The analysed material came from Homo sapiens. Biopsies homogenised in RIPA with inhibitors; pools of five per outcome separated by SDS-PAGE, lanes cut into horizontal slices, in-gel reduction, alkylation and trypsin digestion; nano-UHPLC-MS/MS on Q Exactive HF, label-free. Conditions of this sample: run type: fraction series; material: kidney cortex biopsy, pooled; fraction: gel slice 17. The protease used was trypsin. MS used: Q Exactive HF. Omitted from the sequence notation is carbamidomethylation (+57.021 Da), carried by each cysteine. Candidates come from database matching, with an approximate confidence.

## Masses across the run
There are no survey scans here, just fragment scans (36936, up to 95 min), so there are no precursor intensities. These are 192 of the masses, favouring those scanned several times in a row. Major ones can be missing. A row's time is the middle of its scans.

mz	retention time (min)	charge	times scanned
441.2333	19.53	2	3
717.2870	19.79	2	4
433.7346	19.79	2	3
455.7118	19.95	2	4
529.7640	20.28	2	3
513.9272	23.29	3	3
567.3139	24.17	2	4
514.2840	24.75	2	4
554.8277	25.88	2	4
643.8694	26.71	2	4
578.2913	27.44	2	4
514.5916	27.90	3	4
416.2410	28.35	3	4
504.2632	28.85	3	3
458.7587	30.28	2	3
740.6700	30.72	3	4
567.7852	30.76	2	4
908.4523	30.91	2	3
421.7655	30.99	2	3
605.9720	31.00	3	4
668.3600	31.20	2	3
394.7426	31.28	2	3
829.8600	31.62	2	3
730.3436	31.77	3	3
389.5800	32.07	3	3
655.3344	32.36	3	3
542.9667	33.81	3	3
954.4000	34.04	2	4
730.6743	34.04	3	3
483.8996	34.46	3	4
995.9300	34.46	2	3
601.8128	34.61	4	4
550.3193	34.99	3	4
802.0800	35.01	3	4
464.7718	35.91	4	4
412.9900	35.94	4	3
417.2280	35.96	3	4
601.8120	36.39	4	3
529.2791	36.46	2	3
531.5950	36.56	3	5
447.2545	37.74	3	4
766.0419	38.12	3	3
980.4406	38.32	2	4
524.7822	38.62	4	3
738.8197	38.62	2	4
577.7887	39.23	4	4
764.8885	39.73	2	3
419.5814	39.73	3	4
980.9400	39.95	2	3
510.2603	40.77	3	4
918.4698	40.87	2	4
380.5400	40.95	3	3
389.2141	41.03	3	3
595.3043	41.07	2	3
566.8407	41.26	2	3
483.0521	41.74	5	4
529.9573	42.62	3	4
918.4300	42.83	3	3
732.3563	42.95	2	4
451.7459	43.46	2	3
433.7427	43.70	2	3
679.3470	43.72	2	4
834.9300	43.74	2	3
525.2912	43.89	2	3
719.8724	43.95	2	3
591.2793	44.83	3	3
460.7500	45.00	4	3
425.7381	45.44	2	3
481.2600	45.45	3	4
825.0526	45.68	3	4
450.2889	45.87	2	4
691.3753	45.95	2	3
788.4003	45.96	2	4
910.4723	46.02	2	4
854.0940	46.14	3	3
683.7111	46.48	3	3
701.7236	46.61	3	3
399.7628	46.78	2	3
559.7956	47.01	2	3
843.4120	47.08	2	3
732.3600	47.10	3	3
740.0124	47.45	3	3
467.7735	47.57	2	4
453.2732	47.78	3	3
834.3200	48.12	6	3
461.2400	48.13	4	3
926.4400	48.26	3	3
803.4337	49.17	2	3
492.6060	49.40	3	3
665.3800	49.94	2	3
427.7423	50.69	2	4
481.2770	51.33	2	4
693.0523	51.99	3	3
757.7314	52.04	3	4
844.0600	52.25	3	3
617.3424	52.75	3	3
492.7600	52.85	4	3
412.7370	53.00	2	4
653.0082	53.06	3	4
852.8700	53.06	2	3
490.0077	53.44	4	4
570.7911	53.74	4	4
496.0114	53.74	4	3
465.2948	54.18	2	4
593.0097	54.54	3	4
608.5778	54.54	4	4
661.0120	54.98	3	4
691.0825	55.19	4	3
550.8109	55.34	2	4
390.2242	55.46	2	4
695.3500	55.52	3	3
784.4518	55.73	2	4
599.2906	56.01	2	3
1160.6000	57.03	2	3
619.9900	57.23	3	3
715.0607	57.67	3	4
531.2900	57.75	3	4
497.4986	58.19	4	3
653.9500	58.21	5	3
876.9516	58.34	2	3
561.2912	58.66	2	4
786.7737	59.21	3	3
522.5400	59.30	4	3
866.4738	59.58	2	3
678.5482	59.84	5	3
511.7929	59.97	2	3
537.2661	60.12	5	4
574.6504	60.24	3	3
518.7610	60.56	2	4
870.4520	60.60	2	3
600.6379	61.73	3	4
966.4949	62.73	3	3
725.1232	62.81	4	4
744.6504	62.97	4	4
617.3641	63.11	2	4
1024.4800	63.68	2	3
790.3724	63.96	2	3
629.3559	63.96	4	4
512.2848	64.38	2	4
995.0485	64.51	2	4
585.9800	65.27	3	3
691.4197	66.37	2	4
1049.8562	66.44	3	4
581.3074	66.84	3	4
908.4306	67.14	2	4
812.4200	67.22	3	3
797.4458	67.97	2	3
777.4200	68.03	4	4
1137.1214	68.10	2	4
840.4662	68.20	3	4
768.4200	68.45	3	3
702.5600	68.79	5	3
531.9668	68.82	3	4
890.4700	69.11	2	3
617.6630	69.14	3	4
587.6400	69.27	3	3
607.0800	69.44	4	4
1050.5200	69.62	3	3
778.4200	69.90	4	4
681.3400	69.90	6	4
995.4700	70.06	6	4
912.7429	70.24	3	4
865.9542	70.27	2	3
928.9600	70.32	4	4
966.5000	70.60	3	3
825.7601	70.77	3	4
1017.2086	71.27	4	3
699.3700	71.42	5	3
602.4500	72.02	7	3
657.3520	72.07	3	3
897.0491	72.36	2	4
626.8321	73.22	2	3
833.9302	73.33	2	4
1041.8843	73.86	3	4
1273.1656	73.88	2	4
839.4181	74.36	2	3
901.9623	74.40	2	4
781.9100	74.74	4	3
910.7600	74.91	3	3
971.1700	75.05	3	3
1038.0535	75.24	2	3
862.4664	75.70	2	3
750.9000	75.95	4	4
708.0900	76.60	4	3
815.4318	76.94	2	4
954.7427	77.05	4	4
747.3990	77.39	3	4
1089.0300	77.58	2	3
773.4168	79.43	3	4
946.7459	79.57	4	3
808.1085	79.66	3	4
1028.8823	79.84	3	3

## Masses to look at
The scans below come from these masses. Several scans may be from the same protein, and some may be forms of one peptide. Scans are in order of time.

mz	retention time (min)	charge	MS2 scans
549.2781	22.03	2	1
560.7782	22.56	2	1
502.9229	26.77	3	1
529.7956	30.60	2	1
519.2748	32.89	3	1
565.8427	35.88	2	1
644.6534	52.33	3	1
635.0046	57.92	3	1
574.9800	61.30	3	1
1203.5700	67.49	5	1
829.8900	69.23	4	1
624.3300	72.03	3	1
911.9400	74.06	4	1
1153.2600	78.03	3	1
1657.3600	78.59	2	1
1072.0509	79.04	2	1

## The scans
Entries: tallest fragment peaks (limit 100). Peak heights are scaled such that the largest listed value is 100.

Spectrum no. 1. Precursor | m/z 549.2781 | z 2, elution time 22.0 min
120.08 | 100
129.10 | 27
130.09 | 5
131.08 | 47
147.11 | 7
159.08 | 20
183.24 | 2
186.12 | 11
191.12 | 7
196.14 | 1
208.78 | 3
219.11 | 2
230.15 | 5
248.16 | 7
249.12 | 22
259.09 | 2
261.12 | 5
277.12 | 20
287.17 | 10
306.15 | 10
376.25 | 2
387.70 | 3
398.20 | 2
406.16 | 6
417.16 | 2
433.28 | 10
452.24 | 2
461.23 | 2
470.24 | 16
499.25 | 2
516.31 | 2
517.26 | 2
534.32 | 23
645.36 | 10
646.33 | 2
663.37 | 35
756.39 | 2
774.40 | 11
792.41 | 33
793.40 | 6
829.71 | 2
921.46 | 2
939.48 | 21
Suggested sequence: SAFEETGKTK
ID confidence: confident, 99%
Source protein: Protein canopy homolog 3 (CNPY3, Q9BT09)
Assigned peaks: 120.08 = immonium F; 129.10 = y1-H2O; 130.09 = y1-NH3; 131.08 = a2; 147.11 = y1; 159.08 = b2; 186.12 = internal GK; 191.12 = internal AF-CO; 219.11 = internal AF; 230.15 = y2-H2O; 248.16 = y2; 249.12 = internal FE-CO; 259.09 = internal EE; 277.12 = internal FE; 287.17 = internal TGK; 306.15 = b3; 376.25 = y3; 387.70 = y7-H2O++; 406.16 = internal FEE; 417.16 = internal EETG; 433.28 = y4; 461.23 = y8-H2O++; 470.24 = y8++; 516.31 = y5-H2O; 534.32 = y5; 645.36 = y6-H2O; 663.37 = y6; 774.40 = y7-H2O; 792.41 = y7; 921.46 = y8-H2O; 939.48 = y8

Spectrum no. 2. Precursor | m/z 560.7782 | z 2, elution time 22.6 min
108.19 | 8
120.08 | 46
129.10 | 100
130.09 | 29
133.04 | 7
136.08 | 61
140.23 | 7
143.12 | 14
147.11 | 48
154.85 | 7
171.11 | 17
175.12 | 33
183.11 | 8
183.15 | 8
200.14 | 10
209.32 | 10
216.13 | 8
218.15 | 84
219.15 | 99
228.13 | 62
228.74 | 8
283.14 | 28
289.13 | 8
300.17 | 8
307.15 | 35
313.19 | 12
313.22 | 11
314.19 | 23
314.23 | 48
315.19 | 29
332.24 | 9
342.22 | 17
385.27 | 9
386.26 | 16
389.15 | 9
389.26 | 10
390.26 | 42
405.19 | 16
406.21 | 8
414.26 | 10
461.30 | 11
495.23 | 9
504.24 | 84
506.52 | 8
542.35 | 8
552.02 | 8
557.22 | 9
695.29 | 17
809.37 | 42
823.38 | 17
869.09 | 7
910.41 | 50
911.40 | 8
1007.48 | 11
Suggested sequence: LPSKCEVCK
ID confidence: confident, 99%
Source protein: Protein canopy homolog 3 (CNPY3, Q9BT09) (or a close relative)
Assigned peaks: 129.10 = y1-H2O; 130.09 = y1-NH3; 133.04 = immonium C(cam); 147.11 = y1; 183.15 = a2; 289.13 = y2-H2O; 307.15 = y2; 313.19 = internal PSK; 389.15 = internal CEV; 406.21 = y3; 495.23 = y8-H2O++; 504.24 = y8++; 695.29 = y5; 823.38 = y6; 910.41 = y7; 1007.48 = y8

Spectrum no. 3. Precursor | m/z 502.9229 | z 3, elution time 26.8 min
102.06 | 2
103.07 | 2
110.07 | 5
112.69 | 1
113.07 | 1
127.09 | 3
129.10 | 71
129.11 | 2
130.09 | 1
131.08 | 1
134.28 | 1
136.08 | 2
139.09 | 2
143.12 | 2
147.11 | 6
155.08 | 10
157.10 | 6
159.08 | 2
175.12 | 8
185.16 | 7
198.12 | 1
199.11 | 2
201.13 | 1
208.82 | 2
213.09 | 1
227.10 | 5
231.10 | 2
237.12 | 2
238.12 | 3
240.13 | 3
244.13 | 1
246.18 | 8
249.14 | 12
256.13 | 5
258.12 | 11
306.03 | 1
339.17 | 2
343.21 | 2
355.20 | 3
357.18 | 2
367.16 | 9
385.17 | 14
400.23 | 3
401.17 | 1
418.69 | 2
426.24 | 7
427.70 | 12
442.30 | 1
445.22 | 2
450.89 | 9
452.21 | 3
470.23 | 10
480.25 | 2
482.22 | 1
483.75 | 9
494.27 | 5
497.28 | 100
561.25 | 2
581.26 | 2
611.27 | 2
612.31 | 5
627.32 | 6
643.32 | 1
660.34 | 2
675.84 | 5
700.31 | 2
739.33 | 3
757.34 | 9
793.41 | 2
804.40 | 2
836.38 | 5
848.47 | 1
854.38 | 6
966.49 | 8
Suggested sequence: GVPGTEPEKDPGPRA
ID confidence: confident, 99%
Source protein: Biogenesis of lysosome-related organelles complex 1 subunit 3 (BLOC1S3, Q6QNY0)
Assigned peaks: 102.06 = immonium E; 127.09 = internal PG-CO; 129.10 = a2; 129.11 = immonium R; 131.08 = internal GT-CO; 139.09 = b2-H2O; 155.08 = internal PG; 157.10 = b2; 159.08 = internal GT; 199.11 = internal EP-CO; 213.09 = internal DP; 227.10 = internal EP; 231.10 = internal TE; 238.12 = internal PGT-H2O; 244.13 = internal KD; 249.14 = y5++; 256.13 = internal PGT; 343.21 = y3; 355.20 = internal PEK; 367.16 = internal DPGP; 385.17 = internal PGTE; 400.23 = y4; 450.89 = y13+++; 470.23 = internal PEKD; 480.25 = y5-NH3; 483.75 = y9++; 497.28 = y5; 611.27 = internal PGTEPE; 612.31 = y6; 627.32 = y12++; 675.84 = y13++; 966.49 = y9

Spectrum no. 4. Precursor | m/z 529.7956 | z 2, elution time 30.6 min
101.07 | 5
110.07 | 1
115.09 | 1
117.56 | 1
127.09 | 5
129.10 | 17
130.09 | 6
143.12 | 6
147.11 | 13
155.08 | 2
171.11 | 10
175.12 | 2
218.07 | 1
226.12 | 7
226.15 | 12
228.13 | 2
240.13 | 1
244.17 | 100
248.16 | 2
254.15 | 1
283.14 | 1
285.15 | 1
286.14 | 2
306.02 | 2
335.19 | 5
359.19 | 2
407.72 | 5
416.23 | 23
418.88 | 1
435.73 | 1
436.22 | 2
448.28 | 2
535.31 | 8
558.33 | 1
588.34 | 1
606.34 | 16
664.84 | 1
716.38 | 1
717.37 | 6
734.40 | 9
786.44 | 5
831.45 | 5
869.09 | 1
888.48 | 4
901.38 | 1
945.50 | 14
Suggested sequence: LGGPQASLSTK
ID confidence: confident, 99%
Source protein: Peroxisomal 2,4-dienoyl-CoA reductase [(3E)-enoyl-CoA-producing] (DECR2, Q9NUI1)
Assigned peaks: 101.07 = immonium Q; 127.09 = internal GP-CO; 129.10 = y1-H2O; 130.09 = y1-NH3; 143.12 = a2; 147.11 = y1; 155.08 = internal GP; 171.11 = b2; 226.12 = internal PQ; 228.13 = b3; 248.16 = y2; 283.14 = internal GPQ; 335.19 = y3; 359.19 = y7-NH3++; 407.72 = y8-NH3++; 416.23 = y8++; 436.22 = b5-NH3; 448.28 = y4; 535.31 = y5; 606.34 = y6; 717.37 = y7-NH3; 734.40 = y7; 831.45 = y8; 888.48 = y9; 945.50 = y10

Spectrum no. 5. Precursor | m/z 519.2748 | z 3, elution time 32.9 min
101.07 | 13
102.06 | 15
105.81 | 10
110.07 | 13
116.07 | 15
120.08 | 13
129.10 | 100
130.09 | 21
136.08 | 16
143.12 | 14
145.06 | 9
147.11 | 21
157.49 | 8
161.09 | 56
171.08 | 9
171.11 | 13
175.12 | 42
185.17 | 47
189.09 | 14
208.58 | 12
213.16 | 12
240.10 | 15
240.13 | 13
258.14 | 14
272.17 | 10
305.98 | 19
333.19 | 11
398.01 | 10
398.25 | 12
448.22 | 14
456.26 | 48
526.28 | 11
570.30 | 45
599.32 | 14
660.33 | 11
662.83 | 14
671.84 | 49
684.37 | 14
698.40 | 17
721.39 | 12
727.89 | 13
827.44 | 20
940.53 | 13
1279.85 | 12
Suggested sequence: TSGIEQLEKNPSPR
ID confidence: confident, 99%
Source protein: Sulfotransferase 1B1 (SULT1B1, O43704)
Assigned peaks: 101.07 = immonium Q; 102.06 = immonium E; 161.09 = a2; 171.08 = b2-H2O; 175.12 = y1; 189.09 = b2; 240.13 = internal SGI-H2O; 258.14 = internal SGI; 272.17 = y2; 456.26 = y4; 526.28 = y9-NH3++; 570.30 = y5; 684.37 = y12++; 698.40 = y6; 727.89 = y13++; 827.44 = y7; 940.53 = y8

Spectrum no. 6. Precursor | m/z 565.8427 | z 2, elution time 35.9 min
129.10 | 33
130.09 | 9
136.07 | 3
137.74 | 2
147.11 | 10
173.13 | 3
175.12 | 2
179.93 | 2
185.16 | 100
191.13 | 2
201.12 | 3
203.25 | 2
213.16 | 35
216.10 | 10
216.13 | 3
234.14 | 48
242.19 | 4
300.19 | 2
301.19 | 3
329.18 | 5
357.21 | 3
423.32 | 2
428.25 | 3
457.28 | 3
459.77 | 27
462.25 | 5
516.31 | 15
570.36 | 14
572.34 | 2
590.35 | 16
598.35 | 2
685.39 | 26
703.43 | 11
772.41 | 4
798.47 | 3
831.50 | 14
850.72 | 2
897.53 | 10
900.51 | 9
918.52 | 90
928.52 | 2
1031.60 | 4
Suggested sequence: VLSGALKLDSK
ID confidence: confident, 99%
Source protein: Ethylmalonyl-CoA decarboxylase (ECHDC1, Q9NTX5)
Assigned peaks: 129.10 = y1-H2O; 130.09 = y1-NH3; 147.11 = y1; 173.13 = internal LS-CO; 185.16 = a2; 201.12 = internal LS; 213.16 = b2; 216.10 = internal SGA; 216.13 = y2-H2O; 234.14 = y2; 242.19 = internal LK; 300.19 = b3; 329.18 = internal LSGA; 357.21 = b4; 428.25 = b5; 459.77 = y9++; 462.25 = y4; 516.31 = y10++; 572.34 = y5-H2O; 590.35 = y5; 703.43 = y6; 831.50 = y8; 897.53 = b9; 900.51 = y9-H2O; 918.52 = y9; 1031.60 = y10

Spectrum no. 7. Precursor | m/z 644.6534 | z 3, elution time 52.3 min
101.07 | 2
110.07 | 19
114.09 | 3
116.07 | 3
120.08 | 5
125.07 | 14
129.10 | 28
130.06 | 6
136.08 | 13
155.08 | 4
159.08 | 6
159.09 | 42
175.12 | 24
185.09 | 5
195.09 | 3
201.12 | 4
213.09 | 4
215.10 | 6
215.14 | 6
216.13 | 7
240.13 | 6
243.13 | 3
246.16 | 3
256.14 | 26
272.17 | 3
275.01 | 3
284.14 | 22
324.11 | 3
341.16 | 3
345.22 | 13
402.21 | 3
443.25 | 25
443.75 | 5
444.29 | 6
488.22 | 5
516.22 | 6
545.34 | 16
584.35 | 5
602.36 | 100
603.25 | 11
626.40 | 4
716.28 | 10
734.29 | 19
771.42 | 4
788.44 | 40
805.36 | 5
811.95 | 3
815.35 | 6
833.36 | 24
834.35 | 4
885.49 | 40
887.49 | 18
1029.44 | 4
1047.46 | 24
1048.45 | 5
Suggested sequence: ASYGHSMVVDPWGTVVAR
ID confidence: confident, 99%
Source protein: Deaminated glutathione amidase (NIT1, Q86X76)
Assigned peaks: 110.07 = immonium H; 136.08 = immonium Y; 159.08 = b2; 159.09 = immonium W; 175.12 = y1; 185.09 = internal DP-CO; 195.09 = internal GH; 201.12 = internal TV; 213.09 = internal DP; 215.10 = internal VD; 246.16 = y2; 256.14 = internal PW-CO; 284.14 = internal PW; 341.16 = internal PWG; 345.22 = y3; 443.25 = y8++; 444.29 = y4; 488.22 = a5; 516.22 = b5; 545.34 = y5; 584.35 = y6-H2O; 602.36 = y6; 603.25 = b6; 716.28 = b7-H2O; 734.29 = b7; 771.42 = y7-NH3; 788.44 = y7; 805.36 = a8; 815.35 = b8-H2O; 833.36 = b8; 885.49 = y8; 1029.44 = b10-H2O; 1047.46 = b10

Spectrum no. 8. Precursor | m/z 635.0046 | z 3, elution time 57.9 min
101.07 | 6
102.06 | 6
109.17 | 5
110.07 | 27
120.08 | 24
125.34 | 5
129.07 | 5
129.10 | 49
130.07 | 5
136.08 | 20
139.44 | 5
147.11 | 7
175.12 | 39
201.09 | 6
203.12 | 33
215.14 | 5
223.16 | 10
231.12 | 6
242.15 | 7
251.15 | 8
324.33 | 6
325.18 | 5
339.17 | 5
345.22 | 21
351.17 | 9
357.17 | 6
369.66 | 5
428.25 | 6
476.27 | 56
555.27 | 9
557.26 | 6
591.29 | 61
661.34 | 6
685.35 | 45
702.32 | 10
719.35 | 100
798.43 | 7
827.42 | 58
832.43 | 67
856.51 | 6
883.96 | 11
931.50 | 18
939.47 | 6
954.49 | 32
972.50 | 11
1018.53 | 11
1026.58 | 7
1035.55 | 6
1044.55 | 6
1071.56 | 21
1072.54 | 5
Suggested sequence: KLADEQLSSVIQDMAVR
ID confidence: confident, 99%
Source protein: sn-1-specific diacylglycerol lipase ABHD11 (ABHD11, Q8NFV4)
Assigned peaks: 101.07 = immonium Q; 102.06 = immonium E; 175.12 = y1; 242.15 = internal QL; 345.22 = y3; 351.17 = y6-H2O++; 357.17 = internal IQD; 428.25 = b4; 476.27 = y4; 591.29 = y5; 685.35 = b6; 702.32 = y6-NH3; 719.35 = y6; 798.43 = b7; 832.43 = y7; 931.50 = y8; 954.49 = b9-H2O; 972.50 = b9; 1018.53 = y9; 1071.56 = b10

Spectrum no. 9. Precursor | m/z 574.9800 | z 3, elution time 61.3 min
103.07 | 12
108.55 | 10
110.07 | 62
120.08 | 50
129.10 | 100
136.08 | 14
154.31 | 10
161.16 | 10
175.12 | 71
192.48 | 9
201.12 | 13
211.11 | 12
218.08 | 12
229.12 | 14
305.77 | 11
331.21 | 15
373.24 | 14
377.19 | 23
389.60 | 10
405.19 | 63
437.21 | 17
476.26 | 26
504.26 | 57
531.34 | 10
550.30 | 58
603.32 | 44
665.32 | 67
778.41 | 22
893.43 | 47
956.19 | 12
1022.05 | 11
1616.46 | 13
Suggested sequence: LN(-nh3)GHVVVKDLDIFDR
ID confidence: leaning, 70%
Close rivals: none of these [doubtful, 30%]
Source protein: Malectin (MLEC, Q14165), if the peptide is right
Assigned peaks: 110.07 = immonium H; 120.08 = immonium F; 175.12 = y1; 201.12 = internal DL-CO; 211.11 = b2; 229.12 = internal DL; 377.19 = a4; 405.19 = b4; 437.21 = y3; 476.26 = a5; 504.26 = b5; 550.30 = y4; 603.32 = b6; 665.32 = y5; 778.41 = y6; 893.43 = y7

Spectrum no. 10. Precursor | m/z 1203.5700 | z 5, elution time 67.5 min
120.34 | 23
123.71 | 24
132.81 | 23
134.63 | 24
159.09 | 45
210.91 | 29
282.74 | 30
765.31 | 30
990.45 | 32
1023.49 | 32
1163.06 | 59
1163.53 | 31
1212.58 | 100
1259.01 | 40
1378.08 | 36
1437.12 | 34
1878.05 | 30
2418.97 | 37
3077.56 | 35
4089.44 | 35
Suggested sequence: unidentified

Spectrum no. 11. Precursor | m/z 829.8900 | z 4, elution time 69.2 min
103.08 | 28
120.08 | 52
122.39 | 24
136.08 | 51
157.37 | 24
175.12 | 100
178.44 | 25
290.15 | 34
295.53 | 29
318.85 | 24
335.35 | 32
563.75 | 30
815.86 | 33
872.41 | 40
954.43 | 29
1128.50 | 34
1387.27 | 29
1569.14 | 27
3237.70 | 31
Suggested sequence: VIHCTVPPGVDSFYLEIFDERAFSMDDR selected as M+1
ID confidence: tentative, 60%
Close rivals: none of these [tentative, 40%]
Source protein: Toll-interacting protein (TOLLIP, Q9H0E2), if the peptide is right
Assigned peaks: 120.08 = immonium F; 136.08 = immonium Y; 175.12 = y1; 290.15 = y2; 563.75 = y9++; 815.86 = y13++; 872.41 = y14++; 1128.50 = y18++

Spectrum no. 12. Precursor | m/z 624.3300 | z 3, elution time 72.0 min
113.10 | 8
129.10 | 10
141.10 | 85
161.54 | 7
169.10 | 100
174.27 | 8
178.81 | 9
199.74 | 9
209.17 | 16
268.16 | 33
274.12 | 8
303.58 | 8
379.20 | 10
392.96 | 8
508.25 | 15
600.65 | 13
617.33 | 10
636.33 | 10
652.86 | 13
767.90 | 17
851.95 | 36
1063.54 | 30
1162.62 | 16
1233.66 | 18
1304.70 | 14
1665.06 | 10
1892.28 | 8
Suggested sequence: APPAVMAAVDQALKEFGR
ID confidence: fairly confident, 90%
Source protein: Peroxisomal 2,4-dienoyl-CoA reductase [(3E)-enoyl-CoA-producing] (DECR2, Q9NUI1)
Assigned peaks: 141.10 = a2; 169.10 = b2; 268.16 = internal PAV; 274.12 = internal MAA; 379.20 = y3; 508.25 = y4; 600.65 = y17+++; 617.33 = y11++; 636.33 = y5; 652.86 = y12++; 767.90 = y14++; 851.95 = y16++; 1063.54 = y9; 1162.62 = y10; 1233.66 = y11; 1304.70 = y12

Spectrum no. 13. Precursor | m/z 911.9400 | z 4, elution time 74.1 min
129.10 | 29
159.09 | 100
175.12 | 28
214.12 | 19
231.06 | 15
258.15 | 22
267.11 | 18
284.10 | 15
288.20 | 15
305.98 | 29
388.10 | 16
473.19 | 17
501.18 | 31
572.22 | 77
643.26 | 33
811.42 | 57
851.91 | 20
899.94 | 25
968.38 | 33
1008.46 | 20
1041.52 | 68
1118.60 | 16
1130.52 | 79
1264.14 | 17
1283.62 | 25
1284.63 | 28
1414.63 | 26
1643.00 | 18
Suggested sequence: EHSLSKPYQGVGTGSSSLWN(deam)LMGNAMVMTQYIR selected as M+1
ID confidence: tentative, 60%
Close rivals: EHSLSKPYQGVGTGSSSLWNLMGNAMVMTQYIR selected as M+2 [doubtful, 25%]; none of these [doubtful, 15%]
Source protein: VIP36-like protein (LMAN2L, Q9H0V9)
Assigned peaks under the best match: 159.09 = immonium W; 175.12 = y1; 258.15 = internal VGT; 267.11 = b2; 288.20 = y2; 811.42 = y6; 851.91 = b17++; 899.94 = b18-NH3++; 1041.52 = y8; 1130.52 = y20++; 1283.62 = b12; 1284.63 = b12 isotope

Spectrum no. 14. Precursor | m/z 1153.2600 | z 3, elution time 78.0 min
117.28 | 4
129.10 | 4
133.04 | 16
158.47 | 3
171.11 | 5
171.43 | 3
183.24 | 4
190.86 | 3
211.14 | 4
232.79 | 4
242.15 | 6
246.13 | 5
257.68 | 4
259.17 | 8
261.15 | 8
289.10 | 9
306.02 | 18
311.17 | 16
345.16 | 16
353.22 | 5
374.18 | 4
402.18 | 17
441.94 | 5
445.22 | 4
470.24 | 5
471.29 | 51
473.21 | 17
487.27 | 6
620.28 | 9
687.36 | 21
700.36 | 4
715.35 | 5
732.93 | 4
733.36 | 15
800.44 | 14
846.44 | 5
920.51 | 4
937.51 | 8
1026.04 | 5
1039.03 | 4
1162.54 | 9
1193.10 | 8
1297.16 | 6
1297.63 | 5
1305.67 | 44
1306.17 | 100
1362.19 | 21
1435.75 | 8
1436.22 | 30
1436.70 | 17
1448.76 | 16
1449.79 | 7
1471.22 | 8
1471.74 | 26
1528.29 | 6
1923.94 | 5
Suggested sequence: LGACLAFLPEAFDFIARDPAETLHLSEPLGGK selected as M+2
ID confidence: fairly confident, 90%
Source protein: Deaminated glutathione amidase (NIT1, Q86X76)
Assigned peaks: 129.10 = y1-H2O; 133.04 = immonium C(cam); 171.11 = b2; 242.15 = b3; 261.15 = y3; 289.10 = internal GAC; 345.16 = internal ACL; 374.18 = a4; 402.18 = b4; 471.29 = y5; 687.36 = y7; 715.35 = b7-H2O; 733.36 = b7; 800.44 = y8; 846.44 = b8; 937.51 = y9; 1026.04 = y19++; 1297.16 = y24-NH3++; 1305.67 = y24++; 1306.17 = y24++ isotope; 1362.19 = y25++; 1435.75 = y26++; 1448.76 = y14; 1471.22 = y27++

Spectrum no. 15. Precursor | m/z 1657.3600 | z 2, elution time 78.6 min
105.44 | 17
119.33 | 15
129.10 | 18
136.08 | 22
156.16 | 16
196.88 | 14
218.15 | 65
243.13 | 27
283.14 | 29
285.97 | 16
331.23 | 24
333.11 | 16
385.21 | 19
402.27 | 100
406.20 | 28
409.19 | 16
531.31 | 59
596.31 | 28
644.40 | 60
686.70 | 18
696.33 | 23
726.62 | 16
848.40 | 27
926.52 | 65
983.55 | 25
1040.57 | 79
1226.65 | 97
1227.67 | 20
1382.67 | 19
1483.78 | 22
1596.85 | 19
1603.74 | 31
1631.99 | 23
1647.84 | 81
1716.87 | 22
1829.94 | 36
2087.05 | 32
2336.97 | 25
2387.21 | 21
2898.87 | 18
Suggested sequence: ELYLEEALQNERDLLGTVWGGPANLEAIAK selected as M+1
ID confidence: confident, 98%
Source protein: Ethylmalonyl-CoA decarboxylase (ECHDC1, Q9NTX5)
Assigned peaks: 129.10 = y1-H2O; 136.08 = immonium Y; 218.15 = y2; 243.13 = b2; 283.14 = internal PAN; 331.23 = y3; 402.27 = y4; 406.20 = b3; 531.31 = y5; 596.31 = internal PANLEA; 644.40 = y6; 848.40 = b7; 926.52 = y9; 983.55 = y10; 1040.57 = y11; 1226.65 = y12; 1483.78 = y15; 1596.85 = y16; 1603.74 = b13; 1647.84 = precursor-H2O++; 1716.87 = b14; 1829.94 = b15; 2087.05 = b18; 2387.21 = b21

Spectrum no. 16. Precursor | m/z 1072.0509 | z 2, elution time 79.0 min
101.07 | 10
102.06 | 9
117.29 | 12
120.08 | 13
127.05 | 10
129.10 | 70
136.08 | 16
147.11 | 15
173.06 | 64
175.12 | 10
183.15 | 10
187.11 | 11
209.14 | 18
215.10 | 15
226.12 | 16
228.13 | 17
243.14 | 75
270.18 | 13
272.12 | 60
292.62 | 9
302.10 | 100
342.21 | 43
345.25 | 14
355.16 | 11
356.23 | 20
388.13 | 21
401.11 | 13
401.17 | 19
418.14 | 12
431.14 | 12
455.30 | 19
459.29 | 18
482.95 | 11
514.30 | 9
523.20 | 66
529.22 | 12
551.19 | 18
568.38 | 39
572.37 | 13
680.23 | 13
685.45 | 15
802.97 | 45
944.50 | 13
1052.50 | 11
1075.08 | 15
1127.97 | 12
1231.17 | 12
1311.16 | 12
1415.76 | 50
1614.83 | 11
Suggested sequence: GDEVQCEIEELGVIINKVV
ID confidence: fairly confident, 90%
Source protein: Oxaloacetate tautomerase FAHD2A, mitochondrial (FAHD2A, Q96GK7) (or a close relative)
Assigned peaks: 101.07 = immonium Q; 102.06 = immonium E; 173.06 = b2; 270.18 = internal LGV; 302.10 = b3; 342.21 = internal NKV; 345.25 = y3; 356.23 = internal INK; 401.17 = b4; 455.30 = internal INKV; 459.29 = y4; 529.22 = b5; 572.37 = y5; 685.45 = y6

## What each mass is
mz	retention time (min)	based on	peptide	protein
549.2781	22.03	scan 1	SAFEETGKTK	CNPY3
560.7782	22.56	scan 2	LPSKCEVCK	CNPY3 (or a close relative)
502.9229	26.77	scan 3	GVPGTEPEKDPGPRA	BLOC1S3
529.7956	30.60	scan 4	LGGPQASLSTK	DECR2
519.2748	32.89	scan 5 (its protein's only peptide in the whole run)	TSGIEQLEKNPSPR	SULT1B1 (rests on one peptide)
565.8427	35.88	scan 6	VLSGALKLDSK	ECHDC1
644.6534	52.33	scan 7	ASYGHSMVVDPWGTVVAR	NIT1
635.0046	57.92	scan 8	KLADEQLSSVIQDMAVR	ABHD11
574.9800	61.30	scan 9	LN(-nh3)GHVVVKDLDIFDR (uncertain)	MLEC, if the peptide is right
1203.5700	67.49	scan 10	unknown	-
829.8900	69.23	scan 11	VIHCTVPPGVDSFYLEIFDERAFSMDDR selected as M+1 (uncertain)	TOLLIP, if the peptide is right
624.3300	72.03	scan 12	APPAVMAAVDQALKEFGR	DECR2
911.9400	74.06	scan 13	EHSLSKPYQGVGTGSSSLWN(deam)LMGNAMVMTQYIR selected as M+1 (uncertain)	LMAN2L
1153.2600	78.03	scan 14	LGACLAFLPEAFDFIARDPAETLHLSEPLGGK selected as M+2	NIT1
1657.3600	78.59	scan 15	ELYLEEALQNERDLLGTVWGGPANLEAIAK selected as M+1	ECHDC1
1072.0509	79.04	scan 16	GDEVQCEIEELGVIINKVV	FAHD2A (or a close relative)

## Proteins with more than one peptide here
- Scans 1 and 2: 2 peptides of Protein canopy homolog 3 (CNPY3, Q9BT09). These scans cover residues 45-53 and 61-70 of its 278 residues. 1 of the peptides could also come from a close relative.
- Scans 4 and 12: 2 peptides of Peroxisomal 2,4-dienoyl-CoA reductase [(3E)-enoyl-CoA-producing] (DECR2, Q9NUI1). These scans cover residues 89-106 and 220-230 of its 292 residues.
- Scans 6 and 15: 2 peptides of Ethylmalonyl-CoA decarboxylase (ECHDC1, Q9NTX5). These scans cover residues 211-221 and 272-301 of its 307 residues.
- Scans 7 and 14: 2 peptides of Deaminated glutathione amidase (NIT1, Q86X76). These scans cover residues 77-108 and 267-284 of its 327 residues.